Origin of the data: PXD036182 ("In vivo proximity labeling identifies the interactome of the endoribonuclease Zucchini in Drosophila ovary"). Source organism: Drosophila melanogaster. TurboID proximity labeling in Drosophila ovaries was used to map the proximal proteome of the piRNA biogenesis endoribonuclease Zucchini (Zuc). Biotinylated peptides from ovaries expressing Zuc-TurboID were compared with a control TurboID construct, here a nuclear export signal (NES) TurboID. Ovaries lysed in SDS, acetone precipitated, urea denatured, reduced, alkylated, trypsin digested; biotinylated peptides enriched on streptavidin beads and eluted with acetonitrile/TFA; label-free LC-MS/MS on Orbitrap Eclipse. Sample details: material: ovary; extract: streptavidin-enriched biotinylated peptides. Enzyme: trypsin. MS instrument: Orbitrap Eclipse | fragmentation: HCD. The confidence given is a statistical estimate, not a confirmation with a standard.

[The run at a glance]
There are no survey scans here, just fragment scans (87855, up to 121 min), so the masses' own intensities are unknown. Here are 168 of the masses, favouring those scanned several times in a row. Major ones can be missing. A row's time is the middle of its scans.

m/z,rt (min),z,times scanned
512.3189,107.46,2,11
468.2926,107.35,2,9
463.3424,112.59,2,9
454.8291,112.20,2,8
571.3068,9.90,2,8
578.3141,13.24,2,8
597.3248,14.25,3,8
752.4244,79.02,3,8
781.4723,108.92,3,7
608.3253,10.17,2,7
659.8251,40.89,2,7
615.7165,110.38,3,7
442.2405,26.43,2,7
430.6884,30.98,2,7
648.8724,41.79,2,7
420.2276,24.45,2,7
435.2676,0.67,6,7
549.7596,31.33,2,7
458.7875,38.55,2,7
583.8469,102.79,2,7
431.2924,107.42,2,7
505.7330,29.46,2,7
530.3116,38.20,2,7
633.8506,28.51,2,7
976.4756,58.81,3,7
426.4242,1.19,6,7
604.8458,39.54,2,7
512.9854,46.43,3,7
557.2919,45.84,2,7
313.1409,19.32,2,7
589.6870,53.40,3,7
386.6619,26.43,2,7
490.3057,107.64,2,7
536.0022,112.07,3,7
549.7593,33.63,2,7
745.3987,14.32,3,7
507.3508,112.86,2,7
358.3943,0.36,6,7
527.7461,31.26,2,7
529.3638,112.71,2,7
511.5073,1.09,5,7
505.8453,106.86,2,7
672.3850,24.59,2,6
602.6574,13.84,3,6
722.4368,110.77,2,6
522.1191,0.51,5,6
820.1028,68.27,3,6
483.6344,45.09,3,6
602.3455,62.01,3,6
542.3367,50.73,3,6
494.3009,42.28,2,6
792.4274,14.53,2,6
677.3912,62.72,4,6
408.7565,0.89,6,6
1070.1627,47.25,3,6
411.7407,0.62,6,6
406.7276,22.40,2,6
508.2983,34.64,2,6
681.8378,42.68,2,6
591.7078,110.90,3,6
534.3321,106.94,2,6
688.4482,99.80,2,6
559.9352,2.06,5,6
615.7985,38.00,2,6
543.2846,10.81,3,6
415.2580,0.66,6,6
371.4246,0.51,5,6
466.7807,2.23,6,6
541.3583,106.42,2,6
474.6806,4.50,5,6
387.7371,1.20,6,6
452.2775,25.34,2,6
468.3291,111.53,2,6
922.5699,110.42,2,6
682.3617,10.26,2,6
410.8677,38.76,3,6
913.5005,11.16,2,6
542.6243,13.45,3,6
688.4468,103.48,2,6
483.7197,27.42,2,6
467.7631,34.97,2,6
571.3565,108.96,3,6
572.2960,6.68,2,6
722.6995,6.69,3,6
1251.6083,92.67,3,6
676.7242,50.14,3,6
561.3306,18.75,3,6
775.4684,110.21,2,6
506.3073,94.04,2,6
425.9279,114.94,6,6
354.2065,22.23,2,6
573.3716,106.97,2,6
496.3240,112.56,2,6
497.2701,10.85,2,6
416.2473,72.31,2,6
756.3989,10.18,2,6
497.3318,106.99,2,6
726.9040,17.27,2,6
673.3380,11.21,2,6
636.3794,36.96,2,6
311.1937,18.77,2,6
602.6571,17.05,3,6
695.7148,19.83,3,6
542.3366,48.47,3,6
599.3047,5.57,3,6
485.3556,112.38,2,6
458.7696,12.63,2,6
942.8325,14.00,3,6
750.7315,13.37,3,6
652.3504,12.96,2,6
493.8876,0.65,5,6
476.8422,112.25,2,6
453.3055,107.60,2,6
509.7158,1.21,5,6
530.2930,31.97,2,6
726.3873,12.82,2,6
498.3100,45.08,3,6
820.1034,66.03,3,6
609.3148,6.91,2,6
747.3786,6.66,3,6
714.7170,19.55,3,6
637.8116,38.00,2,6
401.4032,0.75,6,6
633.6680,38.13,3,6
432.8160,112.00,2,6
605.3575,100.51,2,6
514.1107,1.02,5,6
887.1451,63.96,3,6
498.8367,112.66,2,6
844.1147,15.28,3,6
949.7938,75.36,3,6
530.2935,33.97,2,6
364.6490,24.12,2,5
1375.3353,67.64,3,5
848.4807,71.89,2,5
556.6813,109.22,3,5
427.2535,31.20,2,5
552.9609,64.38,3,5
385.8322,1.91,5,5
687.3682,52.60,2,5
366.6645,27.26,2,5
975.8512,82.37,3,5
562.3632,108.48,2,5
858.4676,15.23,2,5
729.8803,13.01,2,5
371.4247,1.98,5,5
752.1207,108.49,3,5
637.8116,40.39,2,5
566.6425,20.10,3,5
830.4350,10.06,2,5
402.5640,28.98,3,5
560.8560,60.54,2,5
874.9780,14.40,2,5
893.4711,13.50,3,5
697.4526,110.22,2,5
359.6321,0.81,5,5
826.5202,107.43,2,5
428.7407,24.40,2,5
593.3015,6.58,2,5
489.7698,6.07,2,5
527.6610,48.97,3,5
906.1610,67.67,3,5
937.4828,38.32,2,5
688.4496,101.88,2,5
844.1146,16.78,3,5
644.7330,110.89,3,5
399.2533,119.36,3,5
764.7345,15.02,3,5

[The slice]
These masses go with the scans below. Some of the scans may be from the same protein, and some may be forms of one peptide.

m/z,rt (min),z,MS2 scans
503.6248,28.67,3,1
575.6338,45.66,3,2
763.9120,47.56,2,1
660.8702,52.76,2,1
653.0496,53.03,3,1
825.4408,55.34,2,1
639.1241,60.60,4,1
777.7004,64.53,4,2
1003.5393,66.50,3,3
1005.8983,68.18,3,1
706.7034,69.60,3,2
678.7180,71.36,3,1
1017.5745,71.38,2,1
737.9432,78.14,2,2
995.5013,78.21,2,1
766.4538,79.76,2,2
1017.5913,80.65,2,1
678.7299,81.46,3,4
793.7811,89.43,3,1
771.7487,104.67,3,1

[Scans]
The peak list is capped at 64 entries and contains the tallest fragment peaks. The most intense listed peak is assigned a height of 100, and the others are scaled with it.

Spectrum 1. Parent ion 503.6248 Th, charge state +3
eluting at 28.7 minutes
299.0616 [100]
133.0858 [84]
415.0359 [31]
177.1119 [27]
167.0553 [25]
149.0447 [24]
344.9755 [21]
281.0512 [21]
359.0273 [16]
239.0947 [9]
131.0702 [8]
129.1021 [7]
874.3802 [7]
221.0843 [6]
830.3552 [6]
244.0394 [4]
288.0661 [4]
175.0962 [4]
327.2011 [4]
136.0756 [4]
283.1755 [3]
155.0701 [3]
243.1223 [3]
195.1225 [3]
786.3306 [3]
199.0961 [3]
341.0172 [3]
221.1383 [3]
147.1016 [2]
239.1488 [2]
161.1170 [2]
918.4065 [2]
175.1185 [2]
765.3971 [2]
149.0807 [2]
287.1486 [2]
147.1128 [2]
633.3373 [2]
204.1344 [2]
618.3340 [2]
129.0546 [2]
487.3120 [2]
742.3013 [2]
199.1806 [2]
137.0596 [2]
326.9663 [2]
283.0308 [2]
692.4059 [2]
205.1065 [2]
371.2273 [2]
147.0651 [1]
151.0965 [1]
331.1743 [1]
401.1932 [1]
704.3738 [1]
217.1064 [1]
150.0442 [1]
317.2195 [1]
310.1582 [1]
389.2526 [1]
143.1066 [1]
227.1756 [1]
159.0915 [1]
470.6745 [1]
Top candidate: LLIHQSLAGC(cam)VIGK
Match probability: 90%
Lower-ranked matches: none
From: Bancal protein (HnRNP-K, Q7KHL0)
Assignments: 129.1021: y1-H2O, 147.1128: y1, 199.1806: a2, 204.1344: y2, 227.1756: b2, 317.2195: y3, 633.3373: y6, 692.4059: b6, 704.3738: y7

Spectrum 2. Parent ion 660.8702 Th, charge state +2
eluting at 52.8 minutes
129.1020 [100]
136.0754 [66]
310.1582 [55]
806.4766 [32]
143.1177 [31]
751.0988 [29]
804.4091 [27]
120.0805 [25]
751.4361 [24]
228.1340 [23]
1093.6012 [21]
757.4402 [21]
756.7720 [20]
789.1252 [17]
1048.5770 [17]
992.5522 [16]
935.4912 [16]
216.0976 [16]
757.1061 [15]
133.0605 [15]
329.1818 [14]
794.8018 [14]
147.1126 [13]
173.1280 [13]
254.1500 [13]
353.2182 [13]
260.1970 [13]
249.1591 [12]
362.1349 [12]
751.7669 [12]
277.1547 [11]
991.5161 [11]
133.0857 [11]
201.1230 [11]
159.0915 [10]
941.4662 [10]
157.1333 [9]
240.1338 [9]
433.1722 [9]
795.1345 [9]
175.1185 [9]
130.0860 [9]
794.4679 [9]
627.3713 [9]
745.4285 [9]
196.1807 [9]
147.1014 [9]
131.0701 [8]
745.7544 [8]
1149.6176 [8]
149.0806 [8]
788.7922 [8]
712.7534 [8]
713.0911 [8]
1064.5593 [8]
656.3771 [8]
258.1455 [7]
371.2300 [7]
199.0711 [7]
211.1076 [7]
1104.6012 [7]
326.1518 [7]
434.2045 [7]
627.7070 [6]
Top candidate: INTWFSQAILK
Match probability: 99%
Lower-ranked matches: none
From: RH59033p (Marc, Q8SXE5)
Assignments: 120.0805: immonium F, 129.1020: y1-H2O, 130.0860: y1-NH3, 147.1126: y1, 159.0915: immonium W, 211.1076: b2-NH3, 228.1340: b2, 260.1970: y2, 329.1818: b3, 806.4766: y7, 992.5522: y8, 1093.6012: y9

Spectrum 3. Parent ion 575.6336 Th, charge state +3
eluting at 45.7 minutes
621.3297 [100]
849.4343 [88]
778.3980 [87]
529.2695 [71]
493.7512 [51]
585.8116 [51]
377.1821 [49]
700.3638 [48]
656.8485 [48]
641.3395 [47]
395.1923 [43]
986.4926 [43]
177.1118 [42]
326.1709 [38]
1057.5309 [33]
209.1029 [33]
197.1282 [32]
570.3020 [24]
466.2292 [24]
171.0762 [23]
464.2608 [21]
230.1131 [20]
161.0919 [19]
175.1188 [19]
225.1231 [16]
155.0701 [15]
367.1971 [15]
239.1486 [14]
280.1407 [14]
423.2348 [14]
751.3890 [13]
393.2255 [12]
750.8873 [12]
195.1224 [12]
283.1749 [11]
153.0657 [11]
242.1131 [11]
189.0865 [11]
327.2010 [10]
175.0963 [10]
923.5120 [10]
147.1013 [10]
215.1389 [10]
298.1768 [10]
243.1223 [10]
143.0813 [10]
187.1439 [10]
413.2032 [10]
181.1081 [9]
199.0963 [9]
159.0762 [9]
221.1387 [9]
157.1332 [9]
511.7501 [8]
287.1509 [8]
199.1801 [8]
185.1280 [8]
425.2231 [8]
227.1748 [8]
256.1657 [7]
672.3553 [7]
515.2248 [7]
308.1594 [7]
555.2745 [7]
Top candidate: (pyro)-QLTSAAIAHAHAFFTR
Match probability: 99%
Lower-ranked matches: none
From: Acyl-coenzyme A oxidase (Dmel\CG4586, Q9W3U0)
Assignments: 143.0813: int(AA), 157.1332: int(AI-CO), 159.0762: int(SA), 161.0919: int(TS-CO), 171.0762: int(TS-H2O), 175.1188: y1, 181.1081: int(AH-CO), 185.1280: int(AI), 187.1439: int(LT-CO), 189.0865: int(TS), 197.1282: a2, 209.1029: int(AH), 215.1389: int(LT), 225.1231: b2, 230.1131: int(SAA), 256.1657: int(AAI), 280.1407: int(AHA), 298.1768: a3, 308.1594: b3-H2O, 326.1709: b3, 327.2010: int(AAIA), 393.2255: int(AIAH), 395.1923: b4-H2O, 413.2032: b4, 423.2348: y3, 425.2231: y7++, 466.2292: b5-H2O, 493.7512: y8++, 529.2695: y9++, 555.2745: b6, 570.3020: y4, 585.8116: y10++, 621.3297: y11++, 641.3395: y5, 656.8485: y12++, 700.3638: y13++, 750.8873: y14++, 751.3890: y14++ iso1, 778.3980: y6, 849.4343: y7, 986.4926: y8, 1057.5309: y9

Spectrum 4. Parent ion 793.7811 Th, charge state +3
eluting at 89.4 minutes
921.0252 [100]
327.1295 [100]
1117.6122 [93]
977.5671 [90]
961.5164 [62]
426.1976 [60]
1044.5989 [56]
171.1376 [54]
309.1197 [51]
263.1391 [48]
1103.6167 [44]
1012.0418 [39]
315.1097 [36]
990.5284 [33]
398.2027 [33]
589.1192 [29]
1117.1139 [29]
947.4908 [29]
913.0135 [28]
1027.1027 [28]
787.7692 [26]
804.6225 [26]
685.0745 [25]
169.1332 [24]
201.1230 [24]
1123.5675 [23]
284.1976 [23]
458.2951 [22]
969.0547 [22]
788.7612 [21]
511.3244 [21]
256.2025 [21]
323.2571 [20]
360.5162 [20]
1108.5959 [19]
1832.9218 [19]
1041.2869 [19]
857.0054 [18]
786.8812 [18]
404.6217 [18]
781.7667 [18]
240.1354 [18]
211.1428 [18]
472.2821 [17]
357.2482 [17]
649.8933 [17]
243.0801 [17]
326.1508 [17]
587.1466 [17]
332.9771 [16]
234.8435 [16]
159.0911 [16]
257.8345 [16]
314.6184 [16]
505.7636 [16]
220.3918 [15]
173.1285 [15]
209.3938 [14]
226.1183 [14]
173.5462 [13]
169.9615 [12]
Top candidate: (pyro)-QSQVIEAVREVITLTRDTPIK
Match probability: 90%
Lower-ranked matches: none
From: Bancal protein (HnRNP-K, Q7KHL0)
Assignments: 211.1428: int(PI), 309.1197: b3-H2O, 327.1295: b3, 357.2482: y3, 398.2027: a4, 426.1976: b4, 458.2951: y4, 472.2821: y8++, 685.0745: y18+++, 787.7692: p-H2O+++, 921.0252: y16++, 961.5164: b17++, 969.0547: y17-NH3++, 977.5671: y17++, 1012.0418: b18++, 1027.1027: y18++, 1044.5989: y9, 1108.5959: b20-NH3++, 1117.1139: b20++, 1123.5675: b10

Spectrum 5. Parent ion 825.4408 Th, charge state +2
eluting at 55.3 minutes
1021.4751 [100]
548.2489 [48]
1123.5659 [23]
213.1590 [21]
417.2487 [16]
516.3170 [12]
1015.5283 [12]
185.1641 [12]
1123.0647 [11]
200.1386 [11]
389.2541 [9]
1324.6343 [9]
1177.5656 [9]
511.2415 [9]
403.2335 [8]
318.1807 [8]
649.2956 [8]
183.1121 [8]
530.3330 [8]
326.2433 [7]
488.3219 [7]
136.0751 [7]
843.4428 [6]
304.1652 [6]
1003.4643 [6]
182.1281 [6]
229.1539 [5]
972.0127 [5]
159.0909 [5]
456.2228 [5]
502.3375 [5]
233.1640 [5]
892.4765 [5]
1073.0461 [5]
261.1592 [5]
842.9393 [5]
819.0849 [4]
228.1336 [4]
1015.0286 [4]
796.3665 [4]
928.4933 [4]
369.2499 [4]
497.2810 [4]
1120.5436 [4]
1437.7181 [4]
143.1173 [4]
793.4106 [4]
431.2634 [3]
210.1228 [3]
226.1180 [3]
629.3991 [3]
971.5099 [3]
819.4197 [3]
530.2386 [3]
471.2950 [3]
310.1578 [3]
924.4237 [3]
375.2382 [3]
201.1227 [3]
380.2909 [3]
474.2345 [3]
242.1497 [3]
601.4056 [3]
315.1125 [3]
Top candidate: VIIFGVPGAFTPGC(cam)SK
Match probability: 99%
Lower-ranked matches: none
From: Peroxiredoxin-5 (Prx5, Q960M4)
Assignments: 185.1641: a2, 213.1590: b2, 226.1180: int(PGA), 233.1640: int(IF-CO), 261.1592: int(IF), 304.1652: int(FGV), 315.1125: int(PGC(cam)), 318.1807: int(IFG), 326.2433: b3, 417.2487: int(IFGV), 431.2634: int(IIFG), 474.2345: int(PGAFT), 502.3375: a5, 511.2415: y10++, 530.2386: y5-H2O, 530.3330: b5, 548.2489: y5, 601.4056: a6, 629.3991: b6, 649.2956: y6, 796.3665: y7, 924.4237: y9, 1003.4643: y10-H2O, 1021.4751: y10, 1120.5436: y11, 1177.5656: y12, 1324.6343: y13, 1437.7181: y14

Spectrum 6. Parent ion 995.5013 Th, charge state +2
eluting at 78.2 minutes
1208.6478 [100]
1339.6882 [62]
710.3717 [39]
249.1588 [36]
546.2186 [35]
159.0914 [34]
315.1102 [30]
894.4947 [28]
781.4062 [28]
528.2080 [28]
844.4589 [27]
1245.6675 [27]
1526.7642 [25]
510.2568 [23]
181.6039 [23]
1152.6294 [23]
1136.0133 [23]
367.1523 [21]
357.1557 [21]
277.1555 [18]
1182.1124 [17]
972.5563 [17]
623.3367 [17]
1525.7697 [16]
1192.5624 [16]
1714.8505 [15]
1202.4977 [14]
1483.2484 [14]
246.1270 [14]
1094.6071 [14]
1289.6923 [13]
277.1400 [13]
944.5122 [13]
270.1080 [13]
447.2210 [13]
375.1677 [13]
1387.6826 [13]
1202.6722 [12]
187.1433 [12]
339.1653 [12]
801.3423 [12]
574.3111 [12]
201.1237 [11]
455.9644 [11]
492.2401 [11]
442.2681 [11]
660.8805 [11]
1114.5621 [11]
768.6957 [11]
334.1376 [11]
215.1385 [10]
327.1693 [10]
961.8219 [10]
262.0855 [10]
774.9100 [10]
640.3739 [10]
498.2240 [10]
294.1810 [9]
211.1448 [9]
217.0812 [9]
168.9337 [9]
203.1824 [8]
Top candidate: LYSTWMGGSILASLDTFK
Match probability: 99%
Lower-ranked matches: none
From: Actin-related protein 1 (Arp1, P45889)
Assignments: 159.0914: immonium W, 249.1588: a2, 277.1555: b2, 294.1810: y2, 357.1557: int(STW-H2O), 375.1677: int(STW), 447.2210: b4-H2O, 492.2401: y4-H2O, 510.2568: y4, 623.3367: y5, 710.3717: y6, 781.4062: y7, 894.4947: y8, 1094.6071: y10, 1208.6478: y12, 1339.6882: y13, 1525.7697: y14, 1526.7642: y14 iso1

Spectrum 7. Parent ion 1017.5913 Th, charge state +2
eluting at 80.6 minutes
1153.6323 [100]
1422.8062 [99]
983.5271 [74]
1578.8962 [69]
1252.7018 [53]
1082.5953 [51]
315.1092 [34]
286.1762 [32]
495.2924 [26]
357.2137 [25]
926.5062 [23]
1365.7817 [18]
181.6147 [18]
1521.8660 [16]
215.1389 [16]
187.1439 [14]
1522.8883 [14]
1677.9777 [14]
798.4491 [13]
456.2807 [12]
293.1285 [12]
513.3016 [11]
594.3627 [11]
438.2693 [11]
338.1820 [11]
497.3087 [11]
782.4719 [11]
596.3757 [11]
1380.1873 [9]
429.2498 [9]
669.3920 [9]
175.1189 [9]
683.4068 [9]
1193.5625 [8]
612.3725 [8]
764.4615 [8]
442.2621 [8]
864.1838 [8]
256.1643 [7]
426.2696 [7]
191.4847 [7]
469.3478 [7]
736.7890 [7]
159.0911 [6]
Top candidate: TLAAVGVGLVAVGGASFLLYR
Match probability: 99%
Lower-ranked matches: none
From: RH59033p (Marc, Q8SXE5)
Assignments: 175.1189: y1, 187.1439: a2, 215.1389: b2, 256.1643: int(LAA), 286.1762: b3, 338.1820: y2, 357.2137: b4, 438.2693: b5-H2O, 456.2807: b5, 495.2924: b6-H2O, 513.3016: b6, 594.3627: b7-H2O, 612.3725: b7, 669.3920: b8, 764.4615: b9-H2O, 782.4719: b9, 798.4491: y6, 926.5062: y8, 983.5271: y9, 1082.5953: y10, 1153.6323: y11, 1252.7018: y12, 1365.7817: y13, 1422.8062: y14, 1521.8660: y15, 1578.8962: y16, 1677.9777: y17

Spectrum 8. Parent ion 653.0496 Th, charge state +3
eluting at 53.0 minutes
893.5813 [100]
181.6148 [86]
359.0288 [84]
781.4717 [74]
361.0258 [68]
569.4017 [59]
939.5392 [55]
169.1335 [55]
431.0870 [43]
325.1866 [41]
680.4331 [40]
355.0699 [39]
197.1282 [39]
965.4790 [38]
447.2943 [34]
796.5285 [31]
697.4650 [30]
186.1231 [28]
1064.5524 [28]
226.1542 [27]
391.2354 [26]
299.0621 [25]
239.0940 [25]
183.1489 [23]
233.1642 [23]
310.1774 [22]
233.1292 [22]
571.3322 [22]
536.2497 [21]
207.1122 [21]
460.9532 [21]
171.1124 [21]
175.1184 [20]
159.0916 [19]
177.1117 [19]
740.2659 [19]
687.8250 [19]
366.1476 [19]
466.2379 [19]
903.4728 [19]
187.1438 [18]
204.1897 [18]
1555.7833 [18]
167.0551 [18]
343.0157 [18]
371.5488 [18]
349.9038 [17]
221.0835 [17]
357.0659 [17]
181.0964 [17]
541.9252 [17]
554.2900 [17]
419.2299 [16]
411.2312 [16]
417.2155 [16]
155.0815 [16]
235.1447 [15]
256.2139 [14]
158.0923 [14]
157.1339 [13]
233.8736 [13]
Top candidate: FKPGAFYPGVPVQPVLLK
Match probability: 90%
Lower-ranked matches: none
From: Lysophosphatidylcholine acyltransferase (LPCAT, Q0KHU5)
Assignments: 187.1438: y3++, 207.1122: b4-NH3++, 325.1866: int(PVQ), 417.2155: int(YPGV), 447.2943: y8++, 536.2497: int(PGAFY), 569.4017: y5, 680.4331: y6-NH3, 697.4650: y6, 796.5285: y7, 893.5813: y8, 965.4790: b9, 1064.5524: b10

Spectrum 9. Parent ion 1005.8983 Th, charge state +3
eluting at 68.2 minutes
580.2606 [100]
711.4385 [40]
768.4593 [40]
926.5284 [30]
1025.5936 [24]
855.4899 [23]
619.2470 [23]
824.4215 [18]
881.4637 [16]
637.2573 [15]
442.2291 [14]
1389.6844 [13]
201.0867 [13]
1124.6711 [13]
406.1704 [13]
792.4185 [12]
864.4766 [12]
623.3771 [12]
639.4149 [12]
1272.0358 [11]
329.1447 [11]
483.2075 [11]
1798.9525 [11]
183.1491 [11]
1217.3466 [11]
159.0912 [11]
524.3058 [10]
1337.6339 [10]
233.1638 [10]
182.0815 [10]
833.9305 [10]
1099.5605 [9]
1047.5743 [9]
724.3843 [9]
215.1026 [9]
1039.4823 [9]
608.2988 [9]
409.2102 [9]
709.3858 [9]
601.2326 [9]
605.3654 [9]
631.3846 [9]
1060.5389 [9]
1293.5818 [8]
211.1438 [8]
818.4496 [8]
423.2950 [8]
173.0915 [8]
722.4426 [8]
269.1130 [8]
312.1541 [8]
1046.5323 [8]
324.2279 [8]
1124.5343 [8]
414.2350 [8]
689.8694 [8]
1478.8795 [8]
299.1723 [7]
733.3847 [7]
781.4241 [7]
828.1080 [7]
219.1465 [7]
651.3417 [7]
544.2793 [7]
Top candidate: EAPILVVAPHSSYVDSILVVASGPPSIVAK
Match probability: 90%
Lower-ranked matches: none
From: Lysophosphatidylcholine acyltransferase (LPCAT, Q0KHU5)
Assignments: 173.0915: a2, 201.0867: b2, 324.2279: int(PIL), 423.2950: int(PILV), 524.3058: b5, 605.3654: b6-H2O, 623.3771: b6, 711.4385: y7, 722.4426: b7, 768.4593: y8, 824.4215: b16-H2O++, 855.4899: y9, 926.5284: y10, 1025.5936: y11, 1124.6711: y12

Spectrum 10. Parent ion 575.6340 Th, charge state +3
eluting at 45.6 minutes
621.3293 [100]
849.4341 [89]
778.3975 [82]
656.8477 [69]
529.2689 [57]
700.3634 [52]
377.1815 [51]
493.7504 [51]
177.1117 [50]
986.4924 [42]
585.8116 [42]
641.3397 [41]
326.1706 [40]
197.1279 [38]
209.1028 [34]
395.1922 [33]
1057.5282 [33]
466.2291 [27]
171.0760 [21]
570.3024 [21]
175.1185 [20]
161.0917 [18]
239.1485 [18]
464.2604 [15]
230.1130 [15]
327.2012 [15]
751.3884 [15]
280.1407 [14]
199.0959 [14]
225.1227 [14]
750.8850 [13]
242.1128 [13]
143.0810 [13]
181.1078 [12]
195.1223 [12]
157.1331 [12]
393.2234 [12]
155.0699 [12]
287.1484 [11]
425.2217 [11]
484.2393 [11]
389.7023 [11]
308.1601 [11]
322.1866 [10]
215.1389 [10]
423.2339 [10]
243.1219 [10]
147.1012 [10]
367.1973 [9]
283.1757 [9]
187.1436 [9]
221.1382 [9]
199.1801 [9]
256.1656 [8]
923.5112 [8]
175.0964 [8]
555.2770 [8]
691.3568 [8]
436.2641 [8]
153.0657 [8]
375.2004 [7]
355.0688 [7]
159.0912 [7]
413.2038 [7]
The same precursor as scan 3 and at about the same time. Recurring here: that scan's y8++, y9, y9++, y10++, y11++, y12++, y13++ and y14++.
Top candidate: (pyro)-QLTSAAIAHAHAFFTR
Match probability: 99%
Lower-ranked matches: none
From: Acyl-coenzyme A oxidase (Dmel\CG4586, Q9W3U0)
Assignments: 143.0810: int(AA), 175.1185: y1, 181.1078: int(AH-CO), 187.1436: int(LT-CO), 197.1279: a2, 209.1028: int(AH), 215.1389: int(LT), 225.1227: b2, 230.1130: int(SAA), 256.1656: int(AAI), 280.1407: int(AHA), 308.1601: b3-H2O, 322.1866: int(IAH), 326.1706: b3, 327.2012: int(AAIA), 389.7023: y6++, 393.2234: int(AIAH), 395.1922: b4-H2O, 413.2038: b4, 423.2339: y3, 425.2217: y7++, 466.2291: b5-H2O, 484.2393: b5, 493.7504: y8++, 529.2689: y9++, 555.2770: b6, 570.3024: y4, 585.8116: y10++, 621.3293: y11++, 641.3397: y5, 656.8477: y12++, 691.3568: y13-H2O++, 700.3634: y13++, 750.8850: y14++, 751.3884: y14++ iso1, 778.3975: y6, 849.4341: y7, 986.4924: y8, 1057.5282: y9

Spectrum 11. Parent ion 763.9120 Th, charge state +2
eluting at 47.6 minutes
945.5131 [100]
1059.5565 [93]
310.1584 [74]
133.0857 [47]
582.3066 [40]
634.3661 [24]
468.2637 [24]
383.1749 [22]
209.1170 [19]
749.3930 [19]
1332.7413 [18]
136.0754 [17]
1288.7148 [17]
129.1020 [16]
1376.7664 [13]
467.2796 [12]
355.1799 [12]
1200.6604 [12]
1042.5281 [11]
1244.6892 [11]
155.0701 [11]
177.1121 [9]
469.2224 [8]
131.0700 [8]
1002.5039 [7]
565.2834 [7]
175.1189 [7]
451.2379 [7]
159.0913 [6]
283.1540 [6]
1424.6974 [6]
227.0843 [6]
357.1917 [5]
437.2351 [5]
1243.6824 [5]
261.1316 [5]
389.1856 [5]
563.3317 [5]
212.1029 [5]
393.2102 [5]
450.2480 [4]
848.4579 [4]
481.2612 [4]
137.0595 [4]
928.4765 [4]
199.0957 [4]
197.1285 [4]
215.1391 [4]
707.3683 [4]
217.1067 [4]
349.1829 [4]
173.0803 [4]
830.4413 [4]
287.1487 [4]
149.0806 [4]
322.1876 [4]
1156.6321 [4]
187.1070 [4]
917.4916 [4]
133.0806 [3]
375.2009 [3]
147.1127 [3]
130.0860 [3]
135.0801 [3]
Top candidate: LK(bio)NPVDALQFR
Match probability: 90%
Lower-ranked matches: none
From: RH59033p (Marc, Q8SXE5)
Assignments: 175.1189: y1, 197.1285: int(PV), 212.1029: int(NP), 322.1876: y2, 375.2009: y6++, 450.2480: y3, 451.2379: b2-NH3, 468.2637: b2, 469.2224: int(K(bio)N), 563.3317: y4, 565.2834: b3-NH3, 582.3066: b3, 634.3661: y5, 707.3683: y10++, 749.3930: y6, 848.4579: y7, 945.5131: y8, 1042.5281: y9-NH3, 1059.5565: y9

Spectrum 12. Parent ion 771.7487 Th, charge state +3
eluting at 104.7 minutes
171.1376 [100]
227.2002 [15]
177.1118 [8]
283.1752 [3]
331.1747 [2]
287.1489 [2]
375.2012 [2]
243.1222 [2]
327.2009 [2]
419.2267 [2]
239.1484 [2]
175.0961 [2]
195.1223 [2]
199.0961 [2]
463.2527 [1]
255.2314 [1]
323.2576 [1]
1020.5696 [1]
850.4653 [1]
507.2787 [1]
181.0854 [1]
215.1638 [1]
Top candidate: GLGVGFC(cam)AFLATVAVEYALGIGK
Match probability: 60%
Lower-ranked matches: none
From: NADH dehydrogenase [ubiquinone] 1 beta subcomplex subunit 3 (ND-B12, Q9W2E8), if the peptide is right
Assignments: 327.2009: b4, 850.4653: y8, 1020.5696: y10

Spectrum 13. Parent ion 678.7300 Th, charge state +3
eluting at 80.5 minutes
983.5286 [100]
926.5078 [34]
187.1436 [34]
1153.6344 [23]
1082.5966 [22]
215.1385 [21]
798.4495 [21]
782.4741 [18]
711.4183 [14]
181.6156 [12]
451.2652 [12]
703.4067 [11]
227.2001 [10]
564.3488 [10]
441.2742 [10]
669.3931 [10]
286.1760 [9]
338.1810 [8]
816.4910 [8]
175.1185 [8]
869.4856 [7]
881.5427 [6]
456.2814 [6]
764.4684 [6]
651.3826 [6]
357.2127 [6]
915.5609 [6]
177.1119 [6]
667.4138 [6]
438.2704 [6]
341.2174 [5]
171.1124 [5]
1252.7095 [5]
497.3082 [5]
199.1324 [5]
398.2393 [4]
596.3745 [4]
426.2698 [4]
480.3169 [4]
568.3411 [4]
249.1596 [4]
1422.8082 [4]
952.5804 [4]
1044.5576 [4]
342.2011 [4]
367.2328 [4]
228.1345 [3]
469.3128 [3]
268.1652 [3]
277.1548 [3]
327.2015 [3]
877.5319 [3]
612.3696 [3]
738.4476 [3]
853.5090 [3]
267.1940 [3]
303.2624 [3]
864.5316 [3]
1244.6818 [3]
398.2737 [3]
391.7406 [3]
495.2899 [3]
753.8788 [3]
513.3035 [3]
Same neutral mass as scan 7, at another charge and at about the same time. The peaks in common include scan 7's y2, y6, y8, y9, y10, y11, y12 and y14.
Top candidate: TLAAVGVGLVAVGGASFLLYR
Match probability: 99%
Lower-ranked matches: none
From: RH59033p (Marc, Q8SXE5)
Assignments: 171.1124: int(AV), 175.1185: y1, 187.1436: a2, 215.1385: b2, 228.1345: int(AVG), 249.1596: int(LY-CO), 268.1652: b3-H2O, 277.1548: int(LY), 286.1760: b3, 327.2015: int(AVGV), 338.1810: y2, 341.2174: int(GLVA), 357.2127: b4, 438.2704: b5-H2O, 451.2652: y3, 456.2814: b5, 495.2899: b6-H2O, 513.3035: b6, 564.3488: y4, 612.3696: b7, 651.3826: b8-H2O, 669.3931: b8, 711.4183: y5, 764.4684: b9-H2O, 782.4741: b9, 798.4495: y6, 869.4856: y7, 881.5427: b10, 926.5078: y8, 952.5804: b11, 983.5286: y9, 1082.5966: y10, 1153.6344: y11, 1252.7095: y12, 1422.8082: y14

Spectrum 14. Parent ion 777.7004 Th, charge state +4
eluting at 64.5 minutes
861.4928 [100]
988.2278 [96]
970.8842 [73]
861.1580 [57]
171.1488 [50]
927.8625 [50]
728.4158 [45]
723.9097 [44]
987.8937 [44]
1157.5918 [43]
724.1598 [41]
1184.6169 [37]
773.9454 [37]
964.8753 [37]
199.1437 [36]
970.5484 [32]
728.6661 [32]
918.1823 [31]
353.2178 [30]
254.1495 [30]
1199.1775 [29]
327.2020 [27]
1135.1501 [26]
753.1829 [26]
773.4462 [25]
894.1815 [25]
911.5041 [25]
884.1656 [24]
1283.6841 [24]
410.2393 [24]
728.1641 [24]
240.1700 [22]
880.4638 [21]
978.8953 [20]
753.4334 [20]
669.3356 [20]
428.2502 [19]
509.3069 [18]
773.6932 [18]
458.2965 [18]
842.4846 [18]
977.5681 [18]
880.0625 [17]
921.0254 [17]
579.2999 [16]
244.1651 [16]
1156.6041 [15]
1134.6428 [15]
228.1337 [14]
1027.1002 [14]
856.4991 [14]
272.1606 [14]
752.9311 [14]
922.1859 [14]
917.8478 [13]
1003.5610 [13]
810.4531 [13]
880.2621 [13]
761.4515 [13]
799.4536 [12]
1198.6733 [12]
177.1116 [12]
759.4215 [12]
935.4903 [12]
Relative to scan 4, this peptide measures about 728.45 Da heavier. Shared peaks include that scan's y4, y16++, y17++ and y18++.
Top candidate: VVQTVGKQSQVIEAVREVITLTRDTPIK
Match probability: 99%
Lower-ranked matches: none
From: Bancal protein (HnRNP-K, Q7KHL0)
Assignments: 171.1488: a2, 199.1437: b2, 327.2020: b3, 410.2393: b4-H2O, 428.2502: b4, 458.2965: y4, 509.3069: b5-H2O, 728.1641: y26++++, 728.4158: y26++++ iso1, 728.6661: y26++++ iso2, 752.9311: y27++++, 753.1829: y27++++ iso1, 753.4334: y27++++ iso2, 773.4462: p-NH3++++, 773.6932: p-NH3++++ iso1, 773.9454: p-NH3++++ iso2, 799.4536: y21+++, 856.4991: y15++, 861.1580: y23+++, 861.4928: y23+++ iso1, 884.1656: b24+++, 894.1815: y24+++, 917.8478: b25+++, 918.1823: b25+++ iso1, 921.0254: y16++, 927.8625: y25+++, 970.5484: y26+++, 970.8842: y26+++ iso1, 977.5681: y17++, 987.8937: b27+++, 988.2278: b27+++ iso1, 1027.1002: y18++, 1134.6428: y20++, 1135.1501: y20++ iso1, 1198.6733: y21++, 1199.1775: y21++ iso1

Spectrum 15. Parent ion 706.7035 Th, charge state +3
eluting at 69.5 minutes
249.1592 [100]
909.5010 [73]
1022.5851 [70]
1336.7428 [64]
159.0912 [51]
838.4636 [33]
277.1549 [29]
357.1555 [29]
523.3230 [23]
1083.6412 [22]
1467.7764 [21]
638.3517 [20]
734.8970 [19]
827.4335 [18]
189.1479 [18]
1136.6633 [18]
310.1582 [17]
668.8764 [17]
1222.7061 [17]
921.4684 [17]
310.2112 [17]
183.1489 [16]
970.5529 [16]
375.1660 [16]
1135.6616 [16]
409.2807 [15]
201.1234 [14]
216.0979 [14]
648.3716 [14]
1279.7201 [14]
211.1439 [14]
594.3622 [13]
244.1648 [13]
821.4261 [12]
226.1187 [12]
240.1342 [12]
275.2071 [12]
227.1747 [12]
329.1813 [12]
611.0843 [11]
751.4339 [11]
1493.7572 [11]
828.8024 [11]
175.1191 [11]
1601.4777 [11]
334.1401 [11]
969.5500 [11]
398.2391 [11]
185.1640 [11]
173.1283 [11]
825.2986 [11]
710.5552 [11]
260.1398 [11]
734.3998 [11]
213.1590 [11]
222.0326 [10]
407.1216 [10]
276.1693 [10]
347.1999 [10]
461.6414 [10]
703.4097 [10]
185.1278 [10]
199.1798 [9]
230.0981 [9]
Against scan 6, this peptide measures about 128.10 Da heavier. Recurring here: scan 6's b2. Shifted by that mass: that scan's y4 to 638.3517 (y5 here), y5 to 751.4339 (y6 here), y6 to 838.4636 (y7 here), y7 to 909.5010 (y8 here), y8 to 1022.5851 (y9 here).
Top candidate: LYSTWMGGSILASLDTFKK
Match probability: 99%
Lower-ranked matches: none
From: Actin-related protein 1 (Arp1, P45889)
Assignments: 159.0912: immonium W, 173.1283: int(SI-CO), 185.1278: int(LA), 199.1798: int(IL-CO), 201.1234: int(SI), 227.1747: int(IL), 249.1592: a2, 275.2071: y2, 276.1693: int(FK), 277.1549: b2, 357.1555: int(STW-H2O), 375.1660: int(STW), 523.3230: y4, 638.3517: y5, 668.8764: y13++, 734.3998: y14++, 734.8970: y14++ iso1, 751.4339: y6, 827.4335: y15++, 838.4636: y7, 909.5010: y8, 921.4684: y17++, 1022.5851: y9, 1135.6616: y10, 1136.6633: y10 iso1, 1222.7061: y11, 1279.7201: y12, 1336.7428: y13, 1467.7764: y14

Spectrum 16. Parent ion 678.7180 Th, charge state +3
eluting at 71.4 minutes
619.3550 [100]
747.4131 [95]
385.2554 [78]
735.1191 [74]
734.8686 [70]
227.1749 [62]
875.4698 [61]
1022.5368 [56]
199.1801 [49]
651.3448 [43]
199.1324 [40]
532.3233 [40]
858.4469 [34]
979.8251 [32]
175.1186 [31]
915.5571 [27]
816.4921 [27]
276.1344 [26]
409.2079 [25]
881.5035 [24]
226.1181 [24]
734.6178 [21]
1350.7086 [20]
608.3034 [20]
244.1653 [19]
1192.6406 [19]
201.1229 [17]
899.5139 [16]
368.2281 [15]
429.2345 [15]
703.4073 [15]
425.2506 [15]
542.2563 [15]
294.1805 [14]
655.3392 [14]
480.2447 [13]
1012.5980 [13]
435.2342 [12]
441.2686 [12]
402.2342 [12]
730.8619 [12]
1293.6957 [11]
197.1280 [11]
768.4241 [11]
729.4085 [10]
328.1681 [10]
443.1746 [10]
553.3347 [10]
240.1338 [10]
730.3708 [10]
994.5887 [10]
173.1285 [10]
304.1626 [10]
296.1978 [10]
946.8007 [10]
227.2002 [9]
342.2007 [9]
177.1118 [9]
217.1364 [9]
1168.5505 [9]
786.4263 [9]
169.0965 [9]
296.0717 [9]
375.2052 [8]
Top candidate: LLLSGSLGTGLFQQSFPLR
Match probability: 99%
Lower-ranked matches: none
From: Acyl-coenzyme A oxidase (Dmel\CG4586, Q9W3U0)
Assignments: 173.1285: int(LS-CO), 175.1186: y1, 199.1801: a2, 201.1229: int(LS), 227.1749: b2, 276.1344: int(FQ), 368.2281: y3-NH3, 385.2554: y3, 429.2345: y7-H2O++, 532.3233: y4, 553.3347: b6-H2O, 619.3550: y5, 729.4085: y6-H2O, 747.4131: y6, 858.4469: y7-NH3, 875.4698: y7, 881.5035: b10-H2O, 899.5139: b10, 994.5887: b11-H2O, 1012.5980: b11, 1022.5368: y8, 1192.6406: y10, 1293.6957: y11, 1350.7086: y12

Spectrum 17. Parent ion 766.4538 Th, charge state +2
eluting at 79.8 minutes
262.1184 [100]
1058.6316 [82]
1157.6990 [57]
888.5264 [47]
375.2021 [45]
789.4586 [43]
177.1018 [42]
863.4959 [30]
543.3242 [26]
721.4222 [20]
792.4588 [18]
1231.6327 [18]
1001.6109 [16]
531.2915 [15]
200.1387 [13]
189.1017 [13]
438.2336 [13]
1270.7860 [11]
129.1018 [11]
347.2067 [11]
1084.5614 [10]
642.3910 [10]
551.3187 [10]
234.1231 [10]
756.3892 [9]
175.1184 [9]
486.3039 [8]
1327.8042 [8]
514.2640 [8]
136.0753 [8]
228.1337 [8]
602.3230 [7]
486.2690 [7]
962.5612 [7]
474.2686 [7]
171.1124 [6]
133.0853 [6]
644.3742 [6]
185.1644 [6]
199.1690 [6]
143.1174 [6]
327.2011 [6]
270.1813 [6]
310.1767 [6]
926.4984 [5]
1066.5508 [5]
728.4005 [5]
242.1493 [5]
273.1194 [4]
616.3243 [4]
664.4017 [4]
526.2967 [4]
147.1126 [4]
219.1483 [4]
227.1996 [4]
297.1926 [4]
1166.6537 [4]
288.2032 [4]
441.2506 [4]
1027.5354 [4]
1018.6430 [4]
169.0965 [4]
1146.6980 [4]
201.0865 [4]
Top candidate: (cam)-FGIVGLVFVGPTLR
Match probability: 85%
Lower-ranked matches: none
From: Mitochondrial inner membrane protein Mpv17 (Mpv17, Q9V492)
Assignments: 143.1174: int(GI-CO), 171.1124: int(GI), 175.1184: y1, 177.1018: a1, 234.1231: a2, 262.1184: b2, 270.1813: int(GIV), 288.2032: y2, 327.2011: int(GIVG), 347.2067: a3, 375.2021: b3, 474.2686: b4, 486.3039: y4, 526.2967: y5-NH3, 531.2915: b5, 543.3242: y5, 642.3910: y6, 644.3742: b6, 664.4017: y13++, 789.4586: y7, 888.5264: y8, 1001.6109: y9, 1058.6316: y10, 1157.6990: y11, 1270.7860: y12, 1327.8042: y13

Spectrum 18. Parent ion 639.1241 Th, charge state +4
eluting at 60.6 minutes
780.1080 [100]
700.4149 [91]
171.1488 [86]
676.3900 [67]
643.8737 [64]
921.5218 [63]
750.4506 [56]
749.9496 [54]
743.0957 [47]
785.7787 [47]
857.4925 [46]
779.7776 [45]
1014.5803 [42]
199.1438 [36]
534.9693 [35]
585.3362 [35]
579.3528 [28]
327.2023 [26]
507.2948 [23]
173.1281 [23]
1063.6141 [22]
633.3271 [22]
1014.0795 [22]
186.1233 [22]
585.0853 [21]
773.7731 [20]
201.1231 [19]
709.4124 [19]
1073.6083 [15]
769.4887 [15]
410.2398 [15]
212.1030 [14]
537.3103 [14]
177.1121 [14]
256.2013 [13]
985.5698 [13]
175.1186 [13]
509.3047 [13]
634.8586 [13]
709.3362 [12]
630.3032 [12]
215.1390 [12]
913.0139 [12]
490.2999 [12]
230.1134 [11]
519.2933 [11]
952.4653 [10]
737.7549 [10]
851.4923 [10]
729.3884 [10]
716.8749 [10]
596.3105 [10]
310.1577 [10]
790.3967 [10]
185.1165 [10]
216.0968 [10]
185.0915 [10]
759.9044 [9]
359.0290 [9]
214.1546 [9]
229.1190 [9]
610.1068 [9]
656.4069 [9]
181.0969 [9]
Relative to scan 14, this peptide measures about 554.31 Da lighter. Recurring here: scan 14's b2 and b3. Shifted by that mass, divided by the ion's charge: that scan's y15++ to 579.3528 (y10++ here), y16++ to 643.8737 (y11++ here), y17++ to 700.4149 (y12++ here), y18++ to 749.9496 (y13++ here), y20++ to 857.4925 (y15++ here).
Top candidate: VVQTVGKQSQVIEAVREVITLTR
Match probability: 99%
Lower-ranked matches: none
From: Bancal protein (HnRNP-K, Q7KHL0)
Assignments: 171.1488: a2, 173.1281: int(TV-CO), 175.1186: y1, 186.1233: y3-H2O++, 199.1438: b2, 201.1231: int(TV), 212.1030: int(QT-H2O), 215.1390: int(IT), 216.0968: int(QS), 229.1190: int(EV), 230.1134: int(QT), 327.2023: b3, 410.2398: b4-H2O, 490.2999: y4, 509.3047: b5-H2O, 519.2933: b10-H2O++, 579.3528: y10++, 643.8737: y11++, 676.3900: y18+++, 700.4149: y12++, 709.4124: y19+++, 743.0957: y20+++, 749.9496: y13++, 750.4506: y13++ iso1, 785.7787: y21+++, 857.4925: y15++, 913.0139: y16-NH3++, 921.5218: y16++, 985.5698: y17++, 1014.0795: y18++, 1014.5803: y18++ iso1, 1063.6141: y19++

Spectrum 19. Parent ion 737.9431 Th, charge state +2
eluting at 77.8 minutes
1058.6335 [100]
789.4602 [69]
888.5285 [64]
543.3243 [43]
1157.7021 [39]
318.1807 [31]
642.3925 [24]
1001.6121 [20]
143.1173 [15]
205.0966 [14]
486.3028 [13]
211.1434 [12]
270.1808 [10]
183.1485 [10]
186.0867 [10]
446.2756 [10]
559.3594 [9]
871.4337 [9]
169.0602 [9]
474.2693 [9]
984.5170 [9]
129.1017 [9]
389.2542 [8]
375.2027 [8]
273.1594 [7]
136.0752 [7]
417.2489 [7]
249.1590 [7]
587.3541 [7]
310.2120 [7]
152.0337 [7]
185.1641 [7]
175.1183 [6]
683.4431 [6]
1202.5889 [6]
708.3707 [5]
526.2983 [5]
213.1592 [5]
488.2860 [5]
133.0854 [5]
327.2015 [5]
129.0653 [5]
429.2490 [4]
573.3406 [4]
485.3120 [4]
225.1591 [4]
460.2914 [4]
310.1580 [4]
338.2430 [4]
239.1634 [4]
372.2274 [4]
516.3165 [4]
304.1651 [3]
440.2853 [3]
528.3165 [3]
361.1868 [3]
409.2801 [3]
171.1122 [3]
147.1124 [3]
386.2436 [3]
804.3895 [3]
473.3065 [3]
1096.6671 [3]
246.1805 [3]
Against scan 17, the neutral mass is about 57.02 Da lighter. Shared peaks include that scan's y4, y5, y6, y7, y8, y9, y10 and y11. Moved by the same mass: that scan's b2 to 205.0966, b3 to 318.1807, b4 to 417.2489, b5 to 474.2693, b6 to 587.3541.
Top candidate: FGIVGLVFVGPTLR
Match probability: 99%
Lower-ranked matches: none
From: Mitochondrial inner membrane protein Mpv17 (Mpv17, Q9V492)
Assignments: 143.1173: int(GI-CO), 171.1122: int(GI), 175.1183: y1, 185.1641: int(IV-CO), 205.0966: b2, 213.1592: int(IV), 270.1808: int(GIV), 304.1651: int(FVG), 318.1807: b3, 327.2015: int(GIVG), 372.2274: y3-NH3, 389.2542: y3, 417.2489: b4, 446.2756: a5, 474.2693: b5, 486.3028: y4, 526.2983: y5-NH3, 543.3243: y5, 559.3594: a6, 587.3541: b6, 642.3925: y6, 789.4602: y7, 888.5285: y8, 1001.6121: y9, 1058.6335: y10, 1157.7021: y11

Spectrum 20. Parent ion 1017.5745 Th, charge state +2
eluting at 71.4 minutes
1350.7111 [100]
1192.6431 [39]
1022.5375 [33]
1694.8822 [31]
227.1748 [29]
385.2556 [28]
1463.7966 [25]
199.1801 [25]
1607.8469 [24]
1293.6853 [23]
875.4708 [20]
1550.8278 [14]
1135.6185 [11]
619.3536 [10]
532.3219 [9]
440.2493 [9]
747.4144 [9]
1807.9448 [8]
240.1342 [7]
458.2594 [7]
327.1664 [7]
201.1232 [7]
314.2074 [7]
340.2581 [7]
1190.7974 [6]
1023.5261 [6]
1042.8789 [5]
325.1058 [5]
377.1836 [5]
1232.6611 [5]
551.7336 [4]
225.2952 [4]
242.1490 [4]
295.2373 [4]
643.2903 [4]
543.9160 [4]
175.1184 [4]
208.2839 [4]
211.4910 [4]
Same neutral mass as scan 16, in a different charge state and at about the same time. Shared peaks include scan 16's y4, y5, y6, y7, y8, y10, y11 and y12.
Top candidate: LLLSGSLGTGLFQQSFPLR
Match probability: 99%
Lower-ranked matches: none
From: Acyl-coenzyme A oxidase (Dmel\CG4586, Q9W3U0)
Assignments: 175.1184: y1, 199.1801: a2, 201.1232: int(LS), 227.1748: b2, 314.2074: int(LLS), 340.2581: b3, 385.2556: y3, 532.3219: y4, 619.3536: y5, 747.4144: y6, 875.4708: y7, 1022.5375: y8, 1135.6185: y9, 1192.6431: y10, 1293.6853: y11, 1350.7111: y12, 1463.7966: y13, 1550.8278: y14, 1607.8469: y15, 1694.8822: y16

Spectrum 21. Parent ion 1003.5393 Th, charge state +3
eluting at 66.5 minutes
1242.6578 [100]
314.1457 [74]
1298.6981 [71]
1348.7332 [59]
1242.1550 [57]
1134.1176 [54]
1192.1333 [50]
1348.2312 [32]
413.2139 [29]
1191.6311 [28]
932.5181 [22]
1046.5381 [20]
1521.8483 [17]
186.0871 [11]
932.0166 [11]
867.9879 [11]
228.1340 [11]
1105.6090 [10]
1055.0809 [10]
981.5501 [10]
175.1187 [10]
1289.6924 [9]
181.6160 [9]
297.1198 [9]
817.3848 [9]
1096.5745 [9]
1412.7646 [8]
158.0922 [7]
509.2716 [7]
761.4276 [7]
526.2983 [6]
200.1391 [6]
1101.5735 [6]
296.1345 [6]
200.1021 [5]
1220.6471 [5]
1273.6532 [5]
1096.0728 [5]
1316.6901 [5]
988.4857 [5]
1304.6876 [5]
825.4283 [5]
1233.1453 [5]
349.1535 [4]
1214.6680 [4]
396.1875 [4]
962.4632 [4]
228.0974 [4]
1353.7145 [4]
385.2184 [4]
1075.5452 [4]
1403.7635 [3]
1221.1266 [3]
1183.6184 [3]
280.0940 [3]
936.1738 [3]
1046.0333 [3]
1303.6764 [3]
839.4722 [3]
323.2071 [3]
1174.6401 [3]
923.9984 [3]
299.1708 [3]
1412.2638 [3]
Top candidate: NAQVLTDGTFVQGRPPLLLYGTMVYVR
Match probability: 99%
Lower-ranked matches: none
From: Acyl-coenzyme A oxidase (Dmel\CG4586, Q9W3U0)
Assignments: 158.0922: a2, 175.1187: y1, 186.0871: b2, 200.1021: int(AQ), 200.1391: int(QV-CO), 228.1340: int(QV), 296.1345: b3-H2O, 297.1198: b3-NH3, 299.1708: int(AQV), 314.1457: b3, 385.2184: a4, 396.1875: b4-NH3, 413.2139: b4, 509.2716: b5-NH3, 526.2983: b5, 761.4276: y13++, 825.4283: y7, 839.4722: y14++, 867.9879: y15++, 932.0166: y16++, 932.5181: y16++ iso1, 981.5501: y17++, 988.4857: y8, 1055.0809: y18++, 1101.5735: y9, 1105.6090: y19++, 1134.1176: y20++, 1191.6311: y21++, 1192.1333: y21++ iso1, 1214.6680: y10, 1233.1453: y22-H2O++, 1242.1550: y22++, 1242.6578: y22++ iso1, 1289.6924: y23-H2O++, 1298.6981: y23++, 1348.2312: y24++, 1348.7332: y24++ iso1, 1412.2638: y25++, 1412.7646: y25++ iso1, 1521.8483: y13

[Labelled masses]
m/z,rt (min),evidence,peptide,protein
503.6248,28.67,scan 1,LLIHQSLAGC(cam)VIGK,HnRNP-K
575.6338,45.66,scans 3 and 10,(pyro)-QLTSAAIAHAHAFFTR,Acyl-coenzyme A oxidase (Q9W3U0)
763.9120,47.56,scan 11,LK(bio)NPVDALQFR,Marc
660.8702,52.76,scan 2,INTWFSQAILK,Marc
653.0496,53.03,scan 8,FKPGAFYPGVPVQPVLLK,LPCAT
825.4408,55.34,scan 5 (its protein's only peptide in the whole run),VIIFGVPGAFTPGC(cam)SK,Prx5 (rests on one peptide)
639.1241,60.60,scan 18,VVQTVGKQSQVIEAVREVITLTR,HnRNP-K
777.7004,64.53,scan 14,VVQTVGKQSQVIEAVREVITLTRDTPIK,HnRNP-K
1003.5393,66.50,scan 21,NAQVLTDGTFVQGRPPLLLYGTMVYVR,Acyl-coenzyme A oxidase (Q9W3U0)
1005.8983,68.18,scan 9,EAPILVVAPHSSYVDSILVVASGPPSIVAK,LPCAT
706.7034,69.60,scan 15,LYSTWMGGSILASLDTFKK,Arp1
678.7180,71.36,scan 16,LLLSGSLGTGLFQQSFPLR,Acyl-coenzyme A oxidase (Q9W3U0)
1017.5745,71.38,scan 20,LLLSGSLGTGLFQQSFPLR,Acyl-coenzyme A oxidase (Q9W3U0)
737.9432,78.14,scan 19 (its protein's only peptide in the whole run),FGIVGLVFVGPTLR,Mpv17 (rests on one peptide)
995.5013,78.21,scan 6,LYSTWMGGSILASLDTFK,Arp1
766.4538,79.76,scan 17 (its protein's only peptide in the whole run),(cam)-FGIVGLVFVGPTLR,Mpv17 (rests on one peptide)
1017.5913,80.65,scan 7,TLAAVGVGLVAVGGASFLLYR,Marc
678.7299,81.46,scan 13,TLAAVGVGLVAVGGASFLLYR,Marc
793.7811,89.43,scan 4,(pyro)-QSQVIEAVREVITLTRDTPIK,HnRNP-K
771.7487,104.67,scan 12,GLGVGFC(cam)AFLATVAVEYALGIGK (uncertain),"ND-B12, if the peptide is right"

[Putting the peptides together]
- Scans 1, 4, 14 and 18: 4 peptides of Bancal protein (HnRNP-K, Q7KHL0). These scans cover residues 99-112 and 143-170 of its 508 residues.
- Scans 2, 7, 11 and 13: 3 peptides of RH59033p (Marc, Q8SXE5). These scans cover residues 16-36, 166-176 and 234-244 of its 340 residues.
- Scans 3, 10, 16, 20 and 21: 3 peptides of Acyl-coenzyme A oxidase (Dmel\CG4586, Q9W3U0). These scans cover residues 100-118, 274-300 and 531-546 of its 677 residues.
- Scans 6 and 15: 2 peptides of Actin-related protein 1 (Arp1, P45889). These scans cover residues 337-355 of its 376 residues.
- Scans 8 and 9: 2 peptides of Lysophosphatidylcholine acyltransferase (LPCAT, Q0KHU5). These scans cover residues 149-178 and 244-261 of its 533 residues.